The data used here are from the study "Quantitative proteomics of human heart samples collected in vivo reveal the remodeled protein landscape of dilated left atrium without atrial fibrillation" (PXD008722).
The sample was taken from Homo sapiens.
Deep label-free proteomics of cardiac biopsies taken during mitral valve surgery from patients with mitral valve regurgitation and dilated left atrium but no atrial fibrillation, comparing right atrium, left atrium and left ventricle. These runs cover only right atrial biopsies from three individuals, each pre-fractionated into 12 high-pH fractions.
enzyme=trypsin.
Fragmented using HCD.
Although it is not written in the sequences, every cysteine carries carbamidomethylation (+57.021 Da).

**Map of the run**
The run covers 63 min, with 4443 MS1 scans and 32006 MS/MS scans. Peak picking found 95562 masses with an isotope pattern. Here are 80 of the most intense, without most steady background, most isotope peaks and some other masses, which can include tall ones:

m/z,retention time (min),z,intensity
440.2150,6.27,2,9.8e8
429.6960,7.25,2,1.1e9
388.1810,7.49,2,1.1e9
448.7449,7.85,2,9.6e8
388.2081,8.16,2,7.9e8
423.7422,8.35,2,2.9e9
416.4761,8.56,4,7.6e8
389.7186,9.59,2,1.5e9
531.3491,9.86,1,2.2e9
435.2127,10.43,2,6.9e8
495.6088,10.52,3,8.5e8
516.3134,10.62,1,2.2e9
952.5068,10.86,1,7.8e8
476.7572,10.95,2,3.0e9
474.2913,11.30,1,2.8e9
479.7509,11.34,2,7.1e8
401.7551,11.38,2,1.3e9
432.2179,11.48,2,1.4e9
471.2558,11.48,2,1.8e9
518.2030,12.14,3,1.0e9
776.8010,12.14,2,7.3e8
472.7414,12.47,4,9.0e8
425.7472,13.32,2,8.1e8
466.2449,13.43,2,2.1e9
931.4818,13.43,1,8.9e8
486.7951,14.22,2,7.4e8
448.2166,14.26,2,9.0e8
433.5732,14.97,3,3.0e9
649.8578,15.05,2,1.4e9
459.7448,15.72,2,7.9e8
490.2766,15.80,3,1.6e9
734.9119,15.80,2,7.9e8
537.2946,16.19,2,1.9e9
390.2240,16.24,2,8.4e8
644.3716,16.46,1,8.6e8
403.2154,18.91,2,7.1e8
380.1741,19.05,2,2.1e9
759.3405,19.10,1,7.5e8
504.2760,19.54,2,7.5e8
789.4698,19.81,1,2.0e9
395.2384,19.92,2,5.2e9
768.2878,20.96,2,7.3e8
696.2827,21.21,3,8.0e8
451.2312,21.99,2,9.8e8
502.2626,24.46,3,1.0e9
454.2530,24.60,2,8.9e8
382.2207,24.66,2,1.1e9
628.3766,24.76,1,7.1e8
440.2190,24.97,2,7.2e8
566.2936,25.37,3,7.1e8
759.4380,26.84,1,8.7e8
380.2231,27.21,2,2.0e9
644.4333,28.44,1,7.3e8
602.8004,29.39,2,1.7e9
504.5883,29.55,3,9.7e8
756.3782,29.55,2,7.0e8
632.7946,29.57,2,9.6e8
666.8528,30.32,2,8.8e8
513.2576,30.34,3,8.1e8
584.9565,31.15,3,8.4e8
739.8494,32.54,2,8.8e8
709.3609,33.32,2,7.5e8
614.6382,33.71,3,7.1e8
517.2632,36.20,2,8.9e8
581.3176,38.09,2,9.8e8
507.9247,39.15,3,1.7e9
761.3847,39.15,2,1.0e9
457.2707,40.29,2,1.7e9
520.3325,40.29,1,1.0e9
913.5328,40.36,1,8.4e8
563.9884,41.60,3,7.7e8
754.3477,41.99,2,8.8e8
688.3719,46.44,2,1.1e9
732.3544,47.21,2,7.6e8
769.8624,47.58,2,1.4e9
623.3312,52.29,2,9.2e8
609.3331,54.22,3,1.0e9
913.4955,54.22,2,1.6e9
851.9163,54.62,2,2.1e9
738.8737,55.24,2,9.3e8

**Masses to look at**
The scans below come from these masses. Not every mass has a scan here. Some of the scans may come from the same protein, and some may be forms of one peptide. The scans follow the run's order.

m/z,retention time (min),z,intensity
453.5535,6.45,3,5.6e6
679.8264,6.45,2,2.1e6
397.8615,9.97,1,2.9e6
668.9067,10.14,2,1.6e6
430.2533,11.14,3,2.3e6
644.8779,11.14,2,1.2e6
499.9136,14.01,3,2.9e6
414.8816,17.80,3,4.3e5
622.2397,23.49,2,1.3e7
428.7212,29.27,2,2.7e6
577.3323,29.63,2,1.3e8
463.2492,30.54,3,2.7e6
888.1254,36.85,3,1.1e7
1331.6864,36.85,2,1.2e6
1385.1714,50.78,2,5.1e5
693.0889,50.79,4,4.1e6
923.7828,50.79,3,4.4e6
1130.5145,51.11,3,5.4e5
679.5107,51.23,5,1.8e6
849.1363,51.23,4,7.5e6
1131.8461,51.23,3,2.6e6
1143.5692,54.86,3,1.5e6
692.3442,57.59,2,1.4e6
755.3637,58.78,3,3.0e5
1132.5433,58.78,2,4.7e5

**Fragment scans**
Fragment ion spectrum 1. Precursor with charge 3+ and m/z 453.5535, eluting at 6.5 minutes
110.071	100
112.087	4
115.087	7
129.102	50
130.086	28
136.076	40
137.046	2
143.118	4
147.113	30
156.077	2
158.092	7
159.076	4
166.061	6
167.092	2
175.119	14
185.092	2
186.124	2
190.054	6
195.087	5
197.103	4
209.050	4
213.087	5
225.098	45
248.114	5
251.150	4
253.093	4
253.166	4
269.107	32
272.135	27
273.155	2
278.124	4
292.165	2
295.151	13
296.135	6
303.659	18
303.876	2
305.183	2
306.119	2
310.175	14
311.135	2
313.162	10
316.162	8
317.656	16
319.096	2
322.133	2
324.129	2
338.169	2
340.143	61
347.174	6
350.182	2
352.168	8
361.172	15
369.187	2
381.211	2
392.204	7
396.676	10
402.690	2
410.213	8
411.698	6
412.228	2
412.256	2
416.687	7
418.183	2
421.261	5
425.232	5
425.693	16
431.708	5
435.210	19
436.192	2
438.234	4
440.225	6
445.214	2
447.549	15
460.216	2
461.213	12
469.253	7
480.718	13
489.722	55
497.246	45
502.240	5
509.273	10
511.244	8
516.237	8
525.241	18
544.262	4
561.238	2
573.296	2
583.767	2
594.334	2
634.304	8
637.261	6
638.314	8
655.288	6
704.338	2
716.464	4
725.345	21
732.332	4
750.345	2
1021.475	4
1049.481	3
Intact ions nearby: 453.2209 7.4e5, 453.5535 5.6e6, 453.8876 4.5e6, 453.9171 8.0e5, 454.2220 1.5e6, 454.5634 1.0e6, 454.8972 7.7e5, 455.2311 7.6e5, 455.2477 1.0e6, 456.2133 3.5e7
Fragment annotation: immonium H (110.071) | immonium R-NH3 (112.087) | y1-H2O (129.102) | y1-NH3 (130.086) | immonium Y (136.076) | y1 (147.113) | int(GH-CO) (167.092) | int(DP-CO) (185.092) | int(GH) (195.087) | int(HS-CO) (197.103) | int(DP) (213.087) | int(HS) (225.098) | b2 (272.135) | y2-H2O (292.165) | y2 (310.175) | b6++ (317.656) | b7++ (361.172) | b3 (369.187) | y3 (381.211) | a4 (412.228) | b8-H2O++ (416.687) | b8++ (425.693) | y8++ (431.708) | y4 (438.234) | b4 (440.225) | prec-H2O+++ (447.549) | y9++ (460.216) | b9++ (461.213) | a5 (469.253) | b10-H2O++ (480.718) | b10++ (489.722) | b5 (497.246) | y5 (509.273) | b11-H2O++ (516.237) | b11++ (525.241) | y11++ (544.262) | b6 (634.304) | y6 (638.314) | y7 (725.345) | a11 (1021.475) | b11 (1049.481)
Rank 1: RDPAGHSQ[+0.9840]AGAYK
Estimated probability: 99%

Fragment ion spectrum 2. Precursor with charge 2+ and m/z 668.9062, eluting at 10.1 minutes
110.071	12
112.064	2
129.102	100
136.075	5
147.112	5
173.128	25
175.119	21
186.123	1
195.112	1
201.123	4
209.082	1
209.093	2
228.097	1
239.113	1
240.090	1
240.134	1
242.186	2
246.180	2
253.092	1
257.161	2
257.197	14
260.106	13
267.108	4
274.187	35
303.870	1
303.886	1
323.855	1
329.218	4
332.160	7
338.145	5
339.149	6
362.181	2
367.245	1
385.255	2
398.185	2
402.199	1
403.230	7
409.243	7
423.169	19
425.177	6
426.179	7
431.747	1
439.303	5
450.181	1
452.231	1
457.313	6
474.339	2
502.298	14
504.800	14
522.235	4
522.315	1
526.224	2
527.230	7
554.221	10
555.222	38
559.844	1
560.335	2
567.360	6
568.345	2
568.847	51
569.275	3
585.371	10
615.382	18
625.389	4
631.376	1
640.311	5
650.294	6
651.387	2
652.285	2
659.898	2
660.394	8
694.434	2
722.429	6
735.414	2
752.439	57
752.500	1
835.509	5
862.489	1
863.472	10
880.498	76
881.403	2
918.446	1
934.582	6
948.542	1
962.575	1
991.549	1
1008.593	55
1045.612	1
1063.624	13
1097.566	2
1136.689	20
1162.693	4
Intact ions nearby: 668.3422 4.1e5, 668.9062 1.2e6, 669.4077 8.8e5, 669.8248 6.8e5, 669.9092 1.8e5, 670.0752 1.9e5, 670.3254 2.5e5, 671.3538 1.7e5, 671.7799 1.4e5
Fragment annotation: immonium H (110.071) | a2 (173.128) | y1 (175.119) | b2 (201.123) | int(IK) (242.186) | y2-NH3 (257.161) | int(KK) (257.197) | y2 (274.187) | b3 (329.218) | int(KKQ) (385.255) | y3 (403.230) | y7-H2O++ (431.747) | b4-H2O (439.303) | b4 (457.313) | y4 (502.298) | y8++ (504.800) | int(KKQH) (522.315) | y9-H2O++ (559.844) | y9-NH3++ (560.335) | b5-H2O (567.360) | b5-NH3 (568.345) | y9++ (568.847) | b5 (585.371) | y5 (615.382) | y10++ (625.389) | prec-H2O++ (659.898) | prec-NH3++ (660.394) | a6 (694.434) | b6 (722.429) | y6-NH3 (735.414) | y6 (752.439) | b7 (835.509) | y7-H2O (862.489) | y7-NH3 (863.472) | y7 (880.498) | b8 (934.582) | y8 (1008.593) | b9-H2O (1045.612) | b9 (1063.624) | y9 (1136.689) | b10 (1162.693)
Rank 1: SIKKQHLVEVR
Estimated probability: 99%

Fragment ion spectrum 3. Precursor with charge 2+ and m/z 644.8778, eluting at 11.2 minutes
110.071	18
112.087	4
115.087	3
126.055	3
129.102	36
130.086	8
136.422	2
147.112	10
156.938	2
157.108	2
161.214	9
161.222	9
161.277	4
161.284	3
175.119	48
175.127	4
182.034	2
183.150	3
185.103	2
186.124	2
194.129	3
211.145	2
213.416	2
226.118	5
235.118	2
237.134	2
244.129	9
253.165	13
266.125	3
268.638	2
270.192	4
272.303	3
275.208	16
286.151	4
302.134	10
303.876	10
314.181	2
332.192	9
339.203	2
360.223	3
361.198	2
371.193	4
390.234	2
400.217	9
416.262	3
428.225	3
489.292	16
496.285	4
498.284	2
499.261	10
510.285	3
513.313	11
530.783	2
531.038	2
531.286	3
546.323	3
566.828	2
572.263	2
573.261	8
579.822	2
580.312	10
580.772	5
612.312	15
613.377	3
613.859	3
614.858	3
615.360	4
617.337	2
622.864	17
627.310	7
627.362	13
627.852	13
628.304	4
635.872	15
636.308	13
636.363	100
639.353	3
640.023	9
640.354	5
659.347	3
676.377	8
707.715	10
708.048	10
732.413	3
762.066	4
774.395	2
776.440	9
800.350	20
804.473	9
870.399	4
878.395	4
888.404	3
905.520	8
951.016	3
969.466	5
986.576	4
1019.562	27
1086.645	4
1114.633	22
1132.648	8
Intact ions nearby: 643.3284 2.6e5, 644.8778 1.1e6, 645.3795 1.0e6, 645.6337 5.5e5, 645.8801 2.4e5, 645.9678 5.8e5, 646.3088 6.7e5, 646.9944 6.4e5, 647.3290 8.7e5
Fragment annotation: immonium R-NH3 (112.087) | y1-H2O (157.108) | y1 (175.119) | b2-NH3 (253.165) | b2 (270.192) | y2-NH3 (286.151) | int(PIQ) (339.203) | y3 (416.262) | y4-NH3 (496.285) | y8++ (510.285) | y4 (513.313) | y9-NH3++ (579.822) | b5 (613.377) | prec-H2O++ (635.872) | prec-NH3++ (636.363) | y5-NH3 (659.347) | y5 (676.377) | b6 (776.440) | y6 (804.473) | y7 (905.520) | b8 (986.576) | y8 (1019.562) | a9 (1086.645) | b9 (1114.633)
Rank 1: IRNTKYPIQR
Estimated probability: 99%

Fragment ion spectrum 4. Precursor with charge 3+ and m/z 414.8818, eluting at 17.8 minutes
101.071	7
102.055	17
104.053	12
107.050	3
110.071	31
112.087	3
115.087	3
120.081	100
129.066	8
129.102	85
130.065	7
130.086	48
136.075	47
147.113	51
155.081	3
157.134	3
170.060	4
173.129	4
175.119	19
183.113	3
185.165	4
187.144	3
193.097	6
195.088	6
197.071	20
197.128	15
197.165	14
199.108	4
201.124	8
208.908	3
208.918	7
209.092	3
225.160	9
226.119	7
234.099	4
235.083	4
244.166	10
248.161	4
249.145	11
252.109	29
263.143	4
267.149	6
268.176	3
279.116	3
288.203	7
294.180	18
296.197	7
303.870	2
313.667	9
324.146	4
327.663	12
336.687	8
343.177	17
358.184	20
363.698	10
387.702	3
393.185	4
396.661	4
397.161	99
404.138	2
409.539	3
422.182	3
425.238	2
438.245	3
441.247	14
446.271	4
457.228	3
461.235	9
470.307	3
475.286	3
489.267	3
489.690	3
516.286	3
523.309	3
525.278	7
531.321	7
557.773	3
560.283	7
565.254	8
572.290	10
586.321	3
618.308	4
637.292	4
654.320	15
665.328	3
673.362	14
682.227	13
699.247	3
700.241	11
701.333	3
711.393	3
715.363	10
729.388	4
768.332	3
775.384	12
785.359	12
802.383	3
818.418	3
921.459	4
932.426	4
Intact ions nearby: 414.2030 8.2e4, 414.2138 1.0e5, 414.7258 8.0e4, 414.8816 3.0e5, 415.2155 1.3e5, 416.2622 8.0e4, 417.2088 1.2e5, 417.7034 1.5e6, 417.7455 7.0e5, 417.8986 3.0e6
Fragment annotation: immonium Q (101.071) | immonium E (102.055) | immonium M (104.053) | immonium R-NH3 (112.087) | immonium F (120.081) | y1-H2O (129.102) | y1-NH3 (130.086) | y1 (147.113) | b4-NH3++ (263.143) | b2-NH3 (268.176) | y2 (294.180) | b5-NH3++ (327.663) | b6-NH3++ (393.185) | y3 (441.247) | b4-NH3 (525.278) | y8++ (557.773) | y4 (572.290) | b5-NH3 (654.320) | y5 (701.333) | b6-NH3 (785.359) | b6 (802.383) | b7-NH3 (932.426)
Rank 1: KREQEMFFK
Estimated probability: 99%

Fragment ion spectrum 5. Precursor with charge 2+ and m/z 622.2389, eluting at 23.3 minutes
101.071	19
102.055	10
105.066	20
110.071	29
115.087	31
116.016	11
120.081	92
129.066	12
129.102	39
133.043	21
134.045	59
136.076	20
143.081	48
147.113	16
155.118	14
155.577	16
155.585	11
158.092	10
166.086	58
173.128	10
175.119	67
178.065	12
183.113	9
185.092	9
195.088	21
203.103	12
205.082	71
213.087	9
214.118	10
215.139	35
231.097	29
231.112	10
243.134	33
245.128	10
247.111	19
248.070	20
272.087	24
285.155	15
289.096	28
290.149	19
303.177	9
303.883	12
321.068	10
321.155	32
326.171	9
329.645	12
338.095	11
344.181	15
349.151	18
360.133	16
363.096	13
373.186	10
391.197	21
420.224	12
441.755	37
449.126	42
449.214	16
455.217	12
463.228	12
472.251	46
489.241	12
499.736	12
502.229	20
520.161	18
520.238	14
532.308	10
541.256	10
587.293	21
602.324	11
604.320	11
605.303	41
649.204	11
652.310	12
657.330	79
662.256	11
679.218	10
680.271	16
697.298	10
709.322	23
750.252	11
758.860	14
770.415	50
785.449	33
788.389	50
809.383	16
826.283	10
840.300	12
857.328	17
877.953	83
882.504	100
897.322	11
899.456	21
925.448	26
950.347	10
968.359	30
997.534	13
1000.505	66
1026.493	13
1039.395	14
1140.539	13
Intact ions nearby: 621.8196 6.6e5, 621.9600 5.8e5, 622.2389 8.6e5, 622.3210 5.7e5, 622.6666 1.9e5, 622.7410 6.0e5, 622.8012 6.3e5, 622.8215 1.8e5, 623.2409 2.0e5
Fragment annotation: none made
Rank 1: no confident match
Some peaks fit a peptide that may have been co-isolated: LETELGQPAER, 2+, precursor 621.82. Ions: y1 (175.119) | b2 (243.134) | b3 (344.181) | y4 (472.251) | y6 (657.330) | y7 (770.415) | y8 (899.456) | y9 (1000.505)

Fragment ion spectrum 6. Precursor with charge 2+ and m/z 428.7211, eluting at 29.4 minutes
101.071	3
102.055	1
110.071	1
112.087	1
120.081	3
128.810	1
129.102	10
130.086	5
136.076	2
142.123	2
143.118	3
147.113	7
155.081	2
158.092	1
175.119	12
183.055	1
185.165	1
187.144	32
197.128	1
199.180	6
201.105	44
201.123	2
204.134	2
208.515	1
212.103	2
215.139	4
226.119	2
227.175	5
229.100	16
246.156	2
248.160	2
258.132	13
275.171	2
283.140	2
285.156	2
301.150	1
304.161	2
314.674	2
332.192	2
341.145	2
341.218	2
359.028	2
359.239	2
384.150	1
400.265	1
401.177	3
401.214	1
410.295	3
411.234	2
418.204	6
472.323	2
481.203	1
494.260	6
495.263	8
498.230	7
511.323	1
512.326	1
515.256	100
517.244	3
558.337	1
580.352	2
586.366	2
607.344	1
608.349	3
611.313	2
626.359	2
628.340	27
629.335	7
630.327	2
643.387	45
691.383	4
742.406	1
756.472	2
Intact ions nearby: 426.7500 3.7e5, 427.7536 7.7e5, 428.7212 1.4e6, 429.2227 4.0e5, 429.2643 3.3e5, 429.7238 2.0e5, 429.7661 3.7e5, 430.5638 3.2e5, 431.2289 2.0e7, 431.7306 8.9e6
Fragment annotation: immonium R-NH3 (112.087) | y1-NH3 (158.092) | y1 (175.119) | a2 (201.105) | b2 (229.100) | y2 (246.156) | y5++ (258.132) | y6++ (314.674) | int(PDGA) (341.145) | y4-NH3 (401.177) | y4 (418.204) | y5-NH3 (498.230) | y5 (515.256) | y6-NH3 (611.313) | y6 (628.340)
Rank 1: MPLPDGAR
Estimated probability: 99%

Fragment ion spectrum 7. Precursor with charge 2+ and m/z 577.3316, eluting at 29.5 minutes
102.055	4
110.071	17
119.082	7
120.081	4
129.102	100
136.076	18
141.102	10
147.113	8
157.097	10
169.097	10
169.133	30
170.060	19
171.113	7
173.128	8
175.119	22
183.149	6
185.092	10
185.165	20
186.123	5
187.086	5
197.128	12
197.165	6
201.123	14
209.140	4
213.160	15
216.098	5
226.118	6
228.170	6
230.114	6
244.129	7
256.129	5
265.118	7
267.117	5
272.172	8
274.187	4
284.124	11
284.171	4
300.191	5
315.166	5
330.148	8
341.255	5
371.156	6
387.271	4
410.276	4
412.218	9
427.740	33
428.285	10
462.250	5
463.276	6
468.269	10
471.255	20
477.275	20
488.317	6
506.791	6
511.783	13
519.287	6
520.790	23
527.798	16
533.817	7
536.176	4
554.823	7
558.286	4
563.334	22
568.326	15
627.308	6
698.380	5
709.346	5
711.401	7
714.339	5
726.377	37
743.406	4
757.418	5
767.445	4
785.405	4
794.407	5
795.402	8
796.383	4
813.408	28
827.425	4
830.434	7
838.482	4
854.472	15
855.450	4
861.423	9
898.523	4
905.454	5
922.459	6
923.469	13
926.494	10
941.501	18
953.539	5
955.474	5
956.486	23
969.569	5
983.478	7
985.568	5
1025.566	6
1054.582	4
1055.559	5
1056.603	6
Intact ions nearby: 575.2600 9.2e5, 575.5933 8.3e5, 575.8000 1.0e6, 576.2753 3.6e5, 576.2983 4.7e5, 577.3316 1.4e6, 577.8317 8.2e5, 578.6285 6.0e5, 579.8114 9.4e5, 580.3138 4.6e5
Fragment annotation: immonium E (102.055) | immonium H (110.071) | y1-H2O (129.102) | y1 (147.113) | a2 (185.165) | b2 (213.160) | y2 (284.171) | b3 (300.191) | b4-H2O (410.276) | y7++ (427.740) | b4 (428.285) | y8-H2O++ (462.250) | y8++ (471.255) | y9-NH3++ (519.287) | y9++ (527.798) | prec-H2O++ (568.326) | y6-NH3 (709.346) | y6 (726.377) | y7 (854.472) | y8 (941.501) | y9 (1054.582)
Rank 1: VISKP[+15.9949]ISEHK
Estimated probability: 70%

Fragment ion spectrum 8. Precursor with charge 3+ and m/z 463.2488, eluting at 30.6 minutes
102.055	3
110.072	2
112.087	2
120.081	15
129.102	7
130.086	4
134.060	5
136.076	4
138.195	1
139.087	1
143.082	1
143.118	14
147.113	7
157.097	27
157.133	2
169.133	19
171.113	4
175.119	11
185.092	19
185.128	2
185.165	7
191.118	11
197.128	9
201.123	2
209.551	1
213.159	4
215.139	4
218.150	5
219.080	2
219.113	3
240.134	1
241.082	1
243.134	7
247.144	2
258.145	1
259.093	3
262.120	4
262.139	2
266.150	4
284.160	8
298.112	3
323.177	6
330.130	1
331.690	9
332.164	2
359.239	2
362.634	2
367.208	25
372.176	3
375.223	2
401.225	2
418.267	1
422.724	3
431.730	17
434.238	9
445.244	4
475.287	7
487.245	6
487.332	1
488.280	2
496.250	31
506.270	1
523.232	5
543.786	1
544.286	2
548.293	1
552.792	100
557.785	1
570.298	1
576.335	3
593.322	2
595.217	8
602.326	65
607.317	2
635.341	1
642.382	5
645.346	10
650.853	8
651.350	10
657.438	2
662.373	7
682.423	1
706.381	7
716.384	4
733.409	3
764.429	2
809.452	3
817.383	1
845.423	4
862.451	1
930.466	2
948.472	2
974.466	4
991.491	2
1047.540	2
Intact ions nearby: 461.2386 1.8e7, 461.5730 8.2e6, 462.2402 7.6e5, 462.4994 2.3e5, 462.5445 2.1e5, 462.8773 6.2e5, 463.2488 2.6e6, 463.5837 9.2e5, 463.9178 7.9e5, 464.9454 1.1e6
Fragment annotation: immonium E (102.055) | immonium R-NH3 (112.087) | immonium F (120.081) | a2 (157.097) | int(PV-CO) (169.133) | y1 (175.119) | b2 (185.092) | int(VL-CO) (185.165) | int(PV) (197.128) | int(VL) (213.159) | int(LE-CO) (215.139) | int(EE-H2O) (241.082) | int(LE) (243.134) | int(EE) (259.093) | b3-H2O (266.150) | b3 (284.160) | y5-NH3++ (323.177) | int(EEA) (330.130) | y5++ (331.690) | y6++ (367.208) | int(LEE) (372.176) | y3-NH3 (401.225) | y7-H2O++ (422.724) | y7++ (431.730) | y11+++ (434.238) | y8-H2O++ (487.245) | y8++ (496.250) | y9-H2O++ (543.786) | y4-NH3 (548.293) | y9++ (552.792) | y10-H2O++ (593.322) | y10++ (602.326) | b11++ (607.317) | y5-NH3 (645.346) | y11++ (650.853) | y11++ isotope (651.350) | y5 (662.373) | y6-NH3 (716.384) | y6 (733.409) | y7-NH3 (845.423) | y7 (862.451) | y8-NH3 (974.466) | y8 (991.491)
Rank 1: SPVLEEAPFSRR
Estimated probability: 99%

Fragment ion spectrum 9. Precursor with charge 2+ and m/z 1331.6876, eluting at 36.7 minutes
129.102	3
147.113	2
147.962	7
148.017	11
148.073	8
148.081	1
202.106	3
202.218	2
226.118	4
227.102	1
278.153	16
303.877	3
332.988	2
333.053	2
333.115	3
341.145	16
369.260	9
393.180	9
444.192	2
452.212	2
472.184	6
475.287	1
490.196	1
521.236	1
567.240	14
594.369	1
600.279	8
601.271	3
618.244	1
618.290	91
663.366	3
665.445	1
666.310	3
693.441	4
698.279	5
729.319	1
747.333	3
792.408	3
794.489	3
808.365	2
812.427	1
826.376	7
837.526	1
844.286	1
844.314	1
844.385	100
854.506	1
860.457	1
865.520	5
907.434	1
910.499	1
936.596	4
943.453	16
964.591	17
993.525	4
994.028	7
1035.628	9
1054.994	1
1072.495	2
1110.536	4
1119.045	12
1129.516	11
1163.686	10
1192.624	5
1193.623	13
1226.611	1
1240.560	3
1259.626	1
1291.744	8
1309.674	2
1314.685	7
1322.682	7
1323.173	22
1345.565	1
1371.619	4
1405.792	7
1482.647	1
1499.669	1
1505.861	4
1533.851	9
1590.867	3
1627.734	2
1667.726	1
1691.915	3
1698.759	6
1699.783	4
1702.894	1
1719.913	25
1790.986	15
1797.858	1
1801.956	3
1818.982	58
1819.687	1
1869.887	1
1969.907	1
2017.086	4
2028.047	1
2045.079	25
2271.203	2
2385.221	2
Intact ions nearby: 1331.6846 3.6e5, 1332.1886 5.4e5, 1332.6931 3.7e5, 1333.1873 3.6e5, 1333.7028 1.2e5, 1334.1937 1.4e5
Fragment annotation: y1-H2O (129.102) | y1 (147.113) | int(PQ) (226.118) | int(PE) (227.102) | y2 (278.153) | int(PQD) (341.145) | b3 (369.260) | y3 (393.180) | int(PEPQ) (452.212) | int(PQDM) (472.184) | y4 (521.236) | int(PEPQD) (567.240) | b5 (594.369) | y5-H2O (600.279) | y5-NH3 (601.271) | y5 (618.290) | a6 (665.445) | b6 (693.441) | int(PEPQDM) (698.279) | y6-H2O (729.319) | y6 (747.333) | b7 (794.489) | y7-H2O (826.376) | a8 (837.526) | y7 (844.385) | b16++ (860.457) | b8 (865.520) | a9 (936.596) | y8 (943.453) | b9 (964.591) | b10 (1035.628) | y9 (1072.495) | y10 (1129.516) | b11 (1163.686) | y11-NH3 (1240.560) | b12 (1291.744) | prec-H2O++ (1322.682) | prec-NH3++ (1323.173) | y12 (1371.619) | b13 (1405.792) | y13-NH3 (1482.647) | y13 (1499.669) | a14 (1505.861) | b14 (1533.851) | b15 (1590.867) | y14 (1627.734) | a16 (1691.915) | y15 (1698.759) | b16-NH3 (1702.894) | b16 (1719.913) | a17 (1790.986) | b17-NH3 (1801.956) | b17 (1818.982) | y18 (1969.907) | a19 (2017.086) | b19-NH3 (2028.047) | b19 (2045.079) | b22 (2385.221)
Rank 1: VLRPQVTAVAQQNQGEVPEPQDMK
Estimated probability: 99%

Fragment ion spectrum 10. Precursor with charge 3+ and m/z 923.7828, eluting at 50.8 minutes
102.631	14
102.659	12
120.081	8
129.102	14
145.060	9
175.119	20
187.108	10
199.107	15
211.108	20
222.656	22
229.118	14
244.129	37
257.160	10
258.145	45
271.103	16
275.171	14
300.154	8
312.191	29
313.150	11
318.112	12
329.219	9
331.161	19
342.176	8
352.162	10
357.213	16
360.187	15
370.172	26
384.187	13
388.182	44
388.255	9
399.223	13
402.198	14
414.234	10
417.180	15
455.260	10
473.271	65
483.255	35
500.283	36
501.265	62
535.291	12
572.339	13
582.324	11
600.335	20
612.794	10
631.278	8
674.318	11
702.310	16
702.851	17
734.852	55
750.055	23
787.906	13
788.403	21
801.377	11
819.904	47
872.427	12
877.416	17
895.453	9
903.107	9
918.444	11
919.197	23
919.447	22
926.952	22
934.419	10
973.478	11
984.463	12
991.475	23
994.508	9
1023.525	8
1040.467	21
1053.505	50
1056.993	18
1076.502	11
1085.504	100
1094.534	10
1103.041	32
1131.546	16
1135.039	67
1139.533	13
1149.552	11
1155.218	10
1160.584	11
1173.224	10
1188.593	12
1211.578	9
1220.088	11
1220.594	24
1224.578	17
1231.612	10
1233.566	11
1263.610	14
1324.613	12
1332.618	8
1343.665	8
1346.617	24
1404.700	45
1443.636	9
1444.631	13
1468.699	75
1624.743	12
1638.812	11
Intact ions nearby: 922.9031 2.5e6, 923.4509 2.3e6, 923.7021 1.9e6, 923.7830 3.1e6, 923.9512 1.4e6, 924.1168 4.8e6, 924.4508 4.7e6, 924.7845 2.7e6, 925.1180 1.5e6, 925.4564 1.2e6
Fragment annotation: immonium F (120.081) | y1-H2O (129.102) | b2 (145.060) | int(VS) (187.108) | int(EV-H2O) (211.108) | int(EV) (229.118) | b3 (244.129) | y2-H2O (257.160) | y2-NH3 (258.145) | y2 (275.171) | b4-H2O (313.150) | int(GME) (318.112) | b4 (331.161) | int(VSGI) (357.213) | a5 (360.187) | b5-H2O (370.172) | b5 (388.182) | y3 (388.255) | int(VGME) (417.180) | a6 (473.271) | b6-H2O (483.255) | b6 (501.265) | y4 (535.291) | a7 (572.339) | b7-H2O (582.324) | b7 (600.335) | y10++ (612.794) | y12-CH4SO++ (702.851) | y12++ (734.852) | y14-CH4SO++ (787.906) | b9 (788.403) | y14++ (819.904) | y7 (872.427) | y15++ (877.416) | y16-NH3++ (918.444) | y16++ (926.952) | y8 (973.478) | y17++ (991.475) | y9-CH4SO (1023.525) | b21++ (1053.505) | y18++ (1056.993) | y19-H2O++ (1076.502) | y19++ (1085.504) | y20-CH4SO++ (1103.041) | y20++ (1135.039) | y10-CH4SO (1160.584) | y22-NH3++ (1211.578) | y22++ (1220.088) | y22++ isotope (1220.594) | y10 (1224.578) | y23-CH4SO++ (1231.612) | y23++ (1263.610) | y12-CH4SO (1404.700) | y12 (1468.699) | y14 (1638.812)
Rank 1: SGVSGIVGMEVDGLPFHNTHAEM[+15.9949]IQK
Estimated probability: 99%

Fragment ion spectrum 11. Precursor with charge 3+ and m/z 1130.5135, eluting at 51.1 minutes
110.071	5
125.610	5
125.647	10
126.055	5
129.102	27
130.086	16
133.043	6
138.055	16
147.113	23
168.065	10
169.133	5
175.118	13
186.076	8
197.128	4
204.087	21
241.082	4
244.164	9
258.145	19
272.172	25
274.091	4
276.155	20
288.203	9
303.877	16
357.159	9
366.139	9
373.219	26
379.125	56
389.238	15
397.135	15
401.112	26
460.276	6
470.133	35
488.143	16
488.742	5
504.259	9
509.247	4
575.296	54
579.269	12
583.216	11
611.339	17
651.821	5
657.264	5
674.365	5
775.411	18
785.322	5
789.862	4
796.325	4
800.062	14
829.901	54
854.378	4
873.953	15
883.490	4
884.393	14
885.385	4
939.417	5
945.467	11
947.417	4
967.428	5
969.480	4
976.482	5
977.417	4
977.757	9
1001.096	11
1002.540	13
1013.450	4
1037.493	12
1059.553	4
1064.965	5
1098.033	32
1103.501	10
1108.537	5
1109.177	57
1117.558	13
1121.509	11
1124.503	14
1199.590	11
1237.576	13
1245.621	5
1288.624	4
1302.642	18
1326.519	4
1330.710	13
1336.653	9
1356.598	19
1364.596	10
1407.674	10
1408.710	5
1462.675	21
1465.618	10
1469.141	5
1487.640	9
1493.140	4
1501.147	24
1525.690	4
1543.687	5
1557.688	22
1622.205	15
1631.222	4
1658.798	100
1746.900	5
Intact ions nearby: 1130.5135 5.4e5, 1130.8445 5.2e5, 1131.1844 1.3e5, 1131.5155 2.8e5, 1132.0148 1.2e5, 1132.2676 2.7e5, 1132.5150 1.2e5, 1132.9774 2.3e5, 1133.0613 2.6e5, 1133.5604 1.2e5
Fragment annotation: immonium H (110.071) | y1-H2O (129.102) | y1-NH3 (130.086) | y1 (147.113) | y2-H2O (258.145) | y2 (276.155) | y3 (389.238) | y4 (460.276) | b5 (611.339) | b11++ (651.821) | b13++ (789.862) | b14++ (854.378) | b16++ (947.417) | b8 (1059.553) | prec-CH4SO+++ (1109.177) | prec-H2O+++ (1124.503) | b10 (1245.621) | b11 (1302.642) | b23++ (1364.596) | b25++ (1465.618) | b26++ (1501.147) | b27++ (1557.688) | b28++ (1622.205)
Rank 1: RAFVHWYVGEGM[+15.9949]EEGEFSEAREDMAALEK
Estimated probability: 85%

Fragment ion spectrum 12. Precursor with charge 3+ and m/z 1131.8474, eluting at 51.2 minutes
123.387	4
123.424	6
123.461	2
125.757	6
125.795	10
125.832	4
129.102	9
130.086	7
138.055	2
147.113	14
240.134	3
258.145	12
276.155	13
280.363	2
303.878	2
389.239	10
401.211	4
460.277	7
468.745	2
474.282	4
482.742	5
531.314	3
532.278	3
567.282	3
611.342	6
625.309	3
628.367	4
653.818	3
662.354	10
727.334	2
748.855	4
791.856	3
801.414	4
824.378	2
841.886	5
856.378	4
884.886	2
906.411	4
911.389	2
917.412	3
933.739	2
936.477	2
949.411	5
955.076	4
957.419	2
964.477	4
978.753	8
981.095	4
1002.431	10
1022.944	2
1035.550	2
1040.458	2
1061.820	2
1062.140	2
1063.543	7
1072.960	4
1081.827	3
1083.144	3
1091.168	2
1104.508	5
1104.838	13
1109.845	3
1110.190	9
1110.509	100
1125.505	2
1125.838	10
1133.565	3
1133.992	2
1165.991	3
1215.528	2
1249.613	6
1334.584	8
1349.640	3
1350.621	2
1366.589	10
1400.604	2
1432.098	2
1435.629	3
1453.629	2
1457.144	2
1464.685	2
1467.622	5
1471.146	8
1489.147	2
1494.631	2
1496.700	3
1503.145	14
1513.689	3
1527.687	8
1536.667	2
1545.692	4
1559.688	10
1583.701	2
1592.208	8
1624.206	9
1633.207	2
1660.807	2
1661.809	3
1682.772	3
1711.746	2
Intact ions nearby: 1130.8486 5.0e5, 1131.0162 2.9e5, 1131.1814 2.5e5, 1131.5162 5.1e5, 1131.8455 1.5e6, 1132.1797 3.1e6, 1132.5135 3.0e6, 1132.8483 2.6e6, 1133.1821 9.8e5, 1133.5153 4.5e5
Against scan 11, the neutral mass is about 4.00 Da heavier. Shared peaks include that scan's b5, y1, y2, y3 and y4. Moved by the same mass, divided by the ion's charge: that scan's b8 to 1063.543, b10 to 1249.613, b11++ to 653.818, b13++ to 791.856, b14++ to 856.378.
Fragment annotation: y1-H2O (129.102) | y1-NH3 (130.086) | y1 (147.113) | y2-H2O (258.145) | y2 (276.155) | y3 (389.239) | b6++ (401.211) | y4 (460.277) | b4 (474.282) | b7++ (482.742) | y5 (531.314) | b8++ (532.278) | y10++ (567.282) | b5 (611.342) | b10++ (625.309) | b11++ (653.818) | y6 (662.354) | b12++ (727.334) | y13++ (748.855) | b13++ (791.856) | b6 (801.414) | y15++ (841.886) | b14++ (856.378) | b15++ (884.886) | a7 (936.477) | b16++ (949.411) | b7 (964.477) | b17++ (1022.944) | a8 (1035.550) | b8 (1063.543) | y19++ (1072.960) | prec-CH4SO+++ (1110.509) | prec-H2O+++ (1125.838) | y10 (1133.565) | y21-CH4SO++ (1133.992) | y21++ (1165.991) | y22++ (1215.528) | b10 (1249.613) | y12 (1349.640) | b23++ (1366.589) | b24++ (1432.098) | b25++ (1467.622) | b26-NH3++ (1494.631) | y13 (1496.700) | b26++ (1503.145) | b27++ (1559.688) | y27++ (1583.701) | b28++ (1624.206) | y15 (1682.772) | b14 (1711.746)
Rank 1: RAFVHW[+3.9949]YVGEGM[+15.9949]EEGEFSEAREDMAALEK
Estimated probability: 90%

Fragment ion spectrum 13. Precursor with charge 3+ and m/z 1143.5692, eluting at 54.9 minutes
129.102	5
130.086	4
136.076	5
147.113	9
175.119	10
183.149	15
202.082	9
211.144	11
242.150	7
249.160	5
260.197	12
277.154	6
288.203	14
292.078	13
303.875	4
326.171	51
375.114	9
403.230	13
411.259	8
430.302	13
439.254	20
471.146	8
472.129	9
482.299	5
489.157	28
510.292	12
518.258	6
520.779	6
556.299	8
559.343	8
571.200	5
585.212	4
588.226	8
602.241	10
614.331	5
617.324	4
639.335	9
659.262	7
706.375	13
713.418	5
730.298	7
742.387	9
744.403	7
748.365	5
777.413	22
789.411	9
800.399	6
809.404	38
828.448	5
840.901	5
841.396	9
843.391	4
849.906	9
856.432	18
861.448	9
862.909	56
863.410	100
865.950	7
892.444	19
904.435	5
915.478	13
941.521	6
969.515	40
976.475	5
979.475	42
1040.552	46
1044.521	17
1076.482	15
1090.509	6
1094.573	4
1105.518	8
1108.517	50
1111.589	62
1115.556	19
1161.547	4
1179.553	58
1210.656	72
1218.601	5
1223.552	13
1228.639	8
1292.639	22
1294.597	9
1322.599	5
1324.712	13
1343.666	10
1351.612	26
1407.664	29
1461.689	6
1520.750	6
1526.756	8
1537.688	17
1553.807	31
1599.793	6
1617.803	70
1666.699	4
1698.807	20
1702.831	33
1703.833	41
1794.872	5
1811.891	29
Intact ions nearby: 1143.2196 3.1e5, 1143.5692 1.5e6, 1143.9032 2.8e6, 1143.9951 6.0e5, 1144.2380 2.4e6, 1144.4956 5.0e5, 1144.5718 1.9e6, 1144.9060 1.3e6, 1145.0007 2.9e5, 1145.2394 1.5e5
Fragment annotation: y1-H2O (129.102) | y1-NH3 (130.086) | immonium Y (136.076) | y1 (147.113) | int(LP-CO) (183.149) | int(NS) (202.082) | int(LP) (211.144) | int(AAV) (242.150) | a2 (249.160) | y2 (260.197) | b2 (277.154) | int(DLP) (326.171) | int(SDGD) (375.114) | y4 (430.302) | int(DLPL) (439.254) | int(PLDLA) (510.292) | b10++ (520.779) | b11++ (556.299) | y5 (559.343) | b5 (614.331) | int(PLDLAE) (639.335) | y6 (706.375) | y7-CH4SO (713.418) | b7 (742.387) | y7 (777.413) | y15-H2O++ (800.399) | y15++ (809.404) | y8-CH4SO (828.448) | b17-H2O++ (840.901) | b17-NH3++ (841.396) | b17++ (849.906) | b8 (856.432) | y16++ (865.950) | y8 (892.444) | y9-CH4SO (915.478) | a9 (941.521) | b9 (969.515) | y9 (979.475) | b10 (1040.552) | y10-CH4SO (1044.521) | y10-H2O (1090.509) | y10 (1108.517) | b11 (1111.589) | y11-CH4SO (1115.556) | y11-H2O (1161.547) | y11 (1179.553) | b12 (1210.656) | y12-CH4SO (1228.639) | y12 (1292.639) | b13 (1324.712) | y13-CH4SO (1343.666) | y13 (1407.664) | y14 (1520.750) | b15 (1526.756) | y15-CH4SO (1553.807) | y15-H2O (1599.793) | y15 (1617.803) | b17 (1698.807) | b18-NH3 (1794.872) | b18 (1811.891)
Rank 1: YLLSHGANIAAVNSDGDLPLDLAESDAM[+15.9949]EGLLK
Estimated probability: 99%
Likely co-fragmented peptide: MCINTEWGAFGDDGSLEDIR, 2+, precursor 1143.50. Ions: y1 (175.119) | y2 (288.203) | b2 (292.078) | y3 (403.230) | y7 (789.411) | y8 (904.435) | y10 (1076.482) | y11 (1223.552) | y12 (1294.597) | y13 (1351.612) | y14 (1537.688)

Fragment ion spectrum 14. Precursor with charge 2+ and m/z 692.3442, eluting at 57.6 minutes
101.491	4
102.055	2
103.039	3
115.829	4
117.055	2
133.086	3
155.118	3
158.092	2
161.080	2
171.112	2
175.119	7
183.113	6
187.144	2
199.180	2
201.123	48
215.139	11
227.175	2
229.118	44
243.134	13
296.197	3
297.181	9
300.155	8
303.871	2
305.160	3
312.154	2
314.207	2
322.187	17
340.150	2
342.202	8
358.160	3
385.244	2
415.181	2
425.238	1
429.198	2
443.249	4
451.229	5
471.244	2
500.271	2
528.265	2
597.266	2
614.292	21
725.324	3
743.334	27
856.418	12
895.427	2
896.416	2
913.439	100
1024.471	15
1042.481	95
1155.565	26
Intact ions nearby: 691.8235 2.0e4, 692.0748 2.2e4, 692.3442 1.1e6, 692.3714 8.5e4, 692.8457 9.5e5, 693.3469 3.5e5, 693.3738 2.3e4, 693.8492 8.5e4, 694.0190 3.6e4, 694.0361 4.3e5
Fragment annotation: immonium E (102.055) | a2 (201.123) | int(LE-CO) (215.139) | b2 (229.118) | int(LE) (243.134) | a3 (314.207) | int(DLE-H2O) (340.150) | b3 (342.202) | int(DLE) (358.160) | a4 (443.249) | b4 (471.244) | y7-H2O (895.427) | y7-NH3 (896.416) | y7 (913.439) | y8-H2O (1024.471) | y8 (1042.481) | y9 (1155.565)
Rank 1: LDLEDVKNM[+15.9949]YK
Estimated probability: 30%

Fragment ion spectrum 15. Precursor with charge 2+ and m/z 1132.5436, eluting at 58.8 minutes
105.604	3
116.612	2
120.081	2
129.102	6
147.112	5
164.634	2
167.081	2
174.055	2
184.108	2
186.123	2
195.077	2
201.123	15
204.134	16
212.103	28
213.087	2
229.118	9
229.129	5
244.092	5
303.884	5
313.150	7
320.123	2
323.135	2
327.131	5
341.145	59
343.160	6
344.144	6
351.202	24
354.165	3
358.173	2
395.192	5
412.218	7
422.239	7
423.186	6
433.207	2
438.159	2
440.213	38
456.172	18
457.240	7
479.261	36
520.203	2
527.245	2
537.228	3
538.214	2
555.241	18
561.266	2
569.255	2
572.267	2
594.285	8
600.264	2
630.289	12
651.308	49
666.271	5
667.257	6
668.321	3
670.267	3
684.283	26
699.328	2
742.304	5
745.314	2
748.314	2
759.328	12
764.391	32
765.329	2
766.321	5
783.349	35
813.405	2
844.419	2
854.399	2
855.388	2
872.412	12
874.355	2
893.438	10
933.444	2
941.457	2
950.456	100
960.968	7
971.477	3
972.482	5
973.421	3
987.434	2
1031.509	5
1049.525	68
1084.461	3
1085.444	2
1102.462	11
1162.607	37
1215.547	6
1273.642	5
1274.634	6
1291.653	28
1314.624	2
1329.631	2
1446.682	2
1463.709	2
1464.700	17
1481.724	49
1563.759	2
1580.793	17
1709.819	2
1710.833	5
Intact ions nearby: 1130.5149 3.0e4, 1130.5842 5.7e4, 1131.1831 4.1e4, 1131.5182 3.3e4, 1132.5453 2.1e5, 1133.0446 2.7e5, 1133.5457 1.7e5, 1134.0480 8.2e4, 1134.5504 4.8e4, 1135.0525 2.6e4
Fragment annotation: immonium F (120.081) | y1-H2O (129.102) | y1 (147.112) | int(PN-CO) (184.108) | y2-H2O (186.123) | a2 (201.123) | y2 (204.134) | int(PN) (212.103) | int(DP) (213.087) | b2 (229.118) | int(NE) (244.092) | int(W[+3.9949]E) (320.123) | int(PNE-H2O) (323.135) | int(DPN) (327.131) | int(PNE) (341.145) | int(NEV) (343.160) | b3 (344.144) | y3 (351.202) | y4 (422.239) | b4-H2O (423.186) | int(W[+3.9949]EI) (433.207) | int(LDPN) (440.213) | int(DPNE) (456.172) | y5 (479.261) | a5 (527.245) | b5-H2O (537.228) | b5-NH3 (538.214) | b5 (555.241) | y6 (594.285) | int(PNEVW[+3.9949]) (630.289) | y7 (651.308) | b6-H2O (666.271) | b6-NH3 (667.257) | b6 (684.283) | int(PNEVW[+3.9949]E) (759.328) | y8 (764.391) | b7-NH3 (766.321) | b7 (783.349) | y9 (893.438) | y10 (950.456) | y18++ (960.968) | b8 (973.421) | y11-H2O (1031.509) | y11 (1049.525) | b9-H2O (1084.461) | b9-NH3 (1085.444) | b9 (1102.462) | y12 (1162.607) | b10 (1215.547) | y13-H2O (1273.642) | y13-NH3 (1274.634) | y13 (1291.653) | b11 (1314.624) | y14-H2O (1463.709) | y14-NH3 (1464.700) | y14 (1481.724) | y15-NH3 (1563.759) | y15 (1580.793)
Rank 1: DLDPNEVW[+3.9949]EIVGELGDGAFGK
Estimated probability: 90%

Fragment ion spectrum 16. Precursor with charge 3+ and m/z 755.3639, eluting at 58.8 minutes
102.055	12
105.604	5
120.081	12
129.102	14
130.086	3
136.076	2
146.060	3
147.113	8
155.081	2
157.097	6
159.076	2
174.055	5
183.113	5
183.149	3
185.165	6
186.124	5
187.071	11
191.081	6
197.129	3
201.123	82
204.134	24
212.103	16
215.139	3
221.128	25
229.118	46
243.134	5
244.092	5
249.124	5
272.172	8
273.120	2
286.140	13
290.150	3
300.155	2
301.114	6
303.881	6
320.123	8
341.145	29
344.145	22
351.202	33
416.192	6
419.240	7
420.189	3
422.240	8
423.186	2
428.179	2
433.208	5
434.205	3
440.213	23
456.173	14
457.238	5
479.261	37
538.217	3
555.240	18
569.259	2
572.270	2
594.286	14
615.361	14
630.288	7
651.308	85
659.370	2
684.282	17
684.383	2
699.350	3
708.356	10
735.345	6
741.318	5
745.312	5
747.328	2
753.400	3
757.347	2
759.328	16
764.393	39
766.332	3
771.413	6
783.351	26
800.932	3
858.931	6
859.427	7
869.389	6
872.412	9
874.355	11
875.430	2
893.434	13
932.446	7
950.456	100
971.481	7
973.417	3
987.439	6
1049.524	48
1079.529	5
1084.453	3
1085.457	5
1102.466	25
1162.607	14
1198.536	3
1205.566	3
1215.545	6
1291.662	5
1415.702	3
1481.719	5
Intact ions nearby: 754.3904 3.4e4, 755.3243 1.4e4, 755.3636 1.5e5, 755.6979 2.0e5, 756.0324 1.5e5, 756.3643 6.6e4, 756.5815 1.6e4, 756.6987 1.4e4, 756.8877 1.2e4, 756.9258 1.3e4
The same neutral mass as scan 15, at another charge and at about the same time. The peaks in common include that scan's y7, y8, y9, y10, y11, y12, y13 and y14.
Fragment annotation: immonium E (102.055) | immonium F (120.081) | y1-H2O (129.102) | y1-NH3 (130.086) | y1 (147.113) | int(VG) (157.097) | int(GE-CO) (159.076) | y2-H2O (186.124) | int(GE) (187.071) | a2 (201.123) | y2 (204.134) | int(PN) (212.103) | int(EI-CO) (215.139) | b2 (229.118) | int(EI) (243.134) | int(NE) (244.092) | int(VGE) (286.140) | int(VW[+3.9949]) (290.150) | int(GEL) (300.155) | int(GDGA) (301.114) | int(W[+3.9949]E) (320.123) | int(PNE) (341.145) | b3 (344.145) | y3 (351.202) | y4 (422.240) | b4-H2O (423.186) | int(W[+3.9949]EI) (433.208) | int(LDPN) (440.213) | int(DPNE) (456.173) | y5 (479.261) | b5-NH3 (538.217) | b5 (555.240) | y6 (594.286) | int(PNEVW[+3.9949]) (630.288) | y7 (651.308) | b6 (684.282) | int(PNEVW[+3.9949]E) (759.328) | y8 (764.393) | b7 (783.351) | y9-H2O (875.430) | y9 (893.434) | y10-H2O (932.446) | y10 (950.456) | b8 (973.417) | y11 (1049.524) | b9-H2O (1084.453) | b9 (1102.466) | y12 (1162.607) | b10 (1215.545) | y13 (1291.662) | y14 (1481.719)
Rank 1: DLDPNEVW[+3.9949]EIVGELGDGAFGK
Estimated probability: 90%

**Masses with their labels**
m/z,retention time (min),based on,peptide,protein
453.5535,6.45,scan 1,RDPAGHSQ[+0.9840]AGAYK,a variant or close relative of DGLUCY
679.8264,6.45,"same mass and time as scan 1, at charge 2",RDPAGHSQ[+0.9840]AGAYK,a variant or close relative of DGLUCY
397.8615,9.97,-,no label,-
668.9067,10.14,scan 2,SIKKQHLVEVR,DYNC1H1
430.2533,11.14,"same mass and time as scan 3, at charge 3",IRNTKYPIQR,DYNC1H1
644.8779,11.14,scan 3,IRNTKYPIQR,DYNC1H1
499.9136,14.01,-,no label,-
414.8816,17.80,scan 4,KREQEMFFK,STK10
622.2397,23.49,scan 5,no label,-
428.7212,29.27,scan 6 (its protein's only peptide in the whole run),MPLPDGAR,KCNT1 (or a close relative) (rests on one peptide)
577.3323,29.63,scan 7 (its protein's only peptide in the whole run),VISKP[+15.9949]ISEHK (uncertain),"ME2, if the peptide is right (rests on one peptide)"
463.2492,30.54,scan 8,SPVLEEAPFSRR,a variant or close relative of PPP1R12C
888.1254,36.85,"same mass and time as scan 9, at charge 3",VLRPQVTAVAQQNQGEVPEPQDMK,DYNC1H1
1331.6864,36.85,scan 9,VLRPQVTAVAQQNQGEVPEPQDMK,DYNC1H1
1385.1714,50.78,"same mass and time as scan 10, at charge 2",SGVSGIVGMEVDGLPFHNTHAEM[+15.9949]IQK,DGLUCY
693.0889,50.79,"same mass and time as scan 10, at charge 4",SGVSGIVGMEVDGLPFHNTHAEM[+15.9949]IQK,DGLUCY
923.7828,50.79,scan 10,SGVSGIVGMEVDGLPFHNTHAEM[+15.9949]IQK,DGLUCY
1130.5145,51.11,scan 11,RAFVHWYVGEGM[+15.9949]EEGEFSEAREDMAALEK,TUBA1A (or a close relative)
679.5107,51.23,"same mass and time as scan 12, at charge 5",RAFVHW[+3.9949]YVGEGM[+15.9949]EEGEFSEAREDMAALEK,TUBA1A (or a close relative)
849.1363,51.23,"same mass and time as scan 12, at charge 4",RAFVHW[+3.9949]YVGEGM[+15.9949]EEGEFSEAREDMAALEK,TUBA1A (or a close relative)
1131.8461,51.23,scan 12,RAFVHW[+3.9949]YVGEGM[+15.9949]EEGEFSEAREDMAALEK,TUBA1A (or a close relative)
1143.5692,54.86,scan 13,YLLSHGANIAAVNSDGDLPLDLAESDAM[+15.9949]EGLLK,PPP1R12C
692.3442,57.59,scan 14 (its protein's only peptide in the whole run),LDLEDVKNM[+15.9949]YK (only a guess),"TMF1, if the peptide is right (rests on one peptide)"
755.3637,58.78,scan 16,DLDPNEVW[+3.9949]EIVGELGDGAFGK,STK10
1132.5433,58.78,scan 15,DLDPNEVW[+3.9949]EIVGELGDGAFGK,STK10

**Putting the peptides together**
- Scans 1 and 10: 2 peptides of D-glutamate cyclase, mitochondrial (DGLUCY, Q7Z3D6) or of its close relatives.
- Scans 2, 3 and 9: 3 peptides of Cytoplasmic dynein 1 heavy chain 1 (DYNC1H1, Q14204). These scans cover residues 367-376, 483-506 and 3298-3308 of its 4646 residues.
- Scans 4, 15 and 16: 2 peptides of Serine/threonine-protein kinase 10 (STK10, O94804). These scans cover residues 29-49 and 932-940 of its 968 residues.
- Scans 8 and 13: 2 peptides of Protein phosphatase 1 regulatory subunit 12C (PPP1R12C, Q9BZL4) or of its close relatives.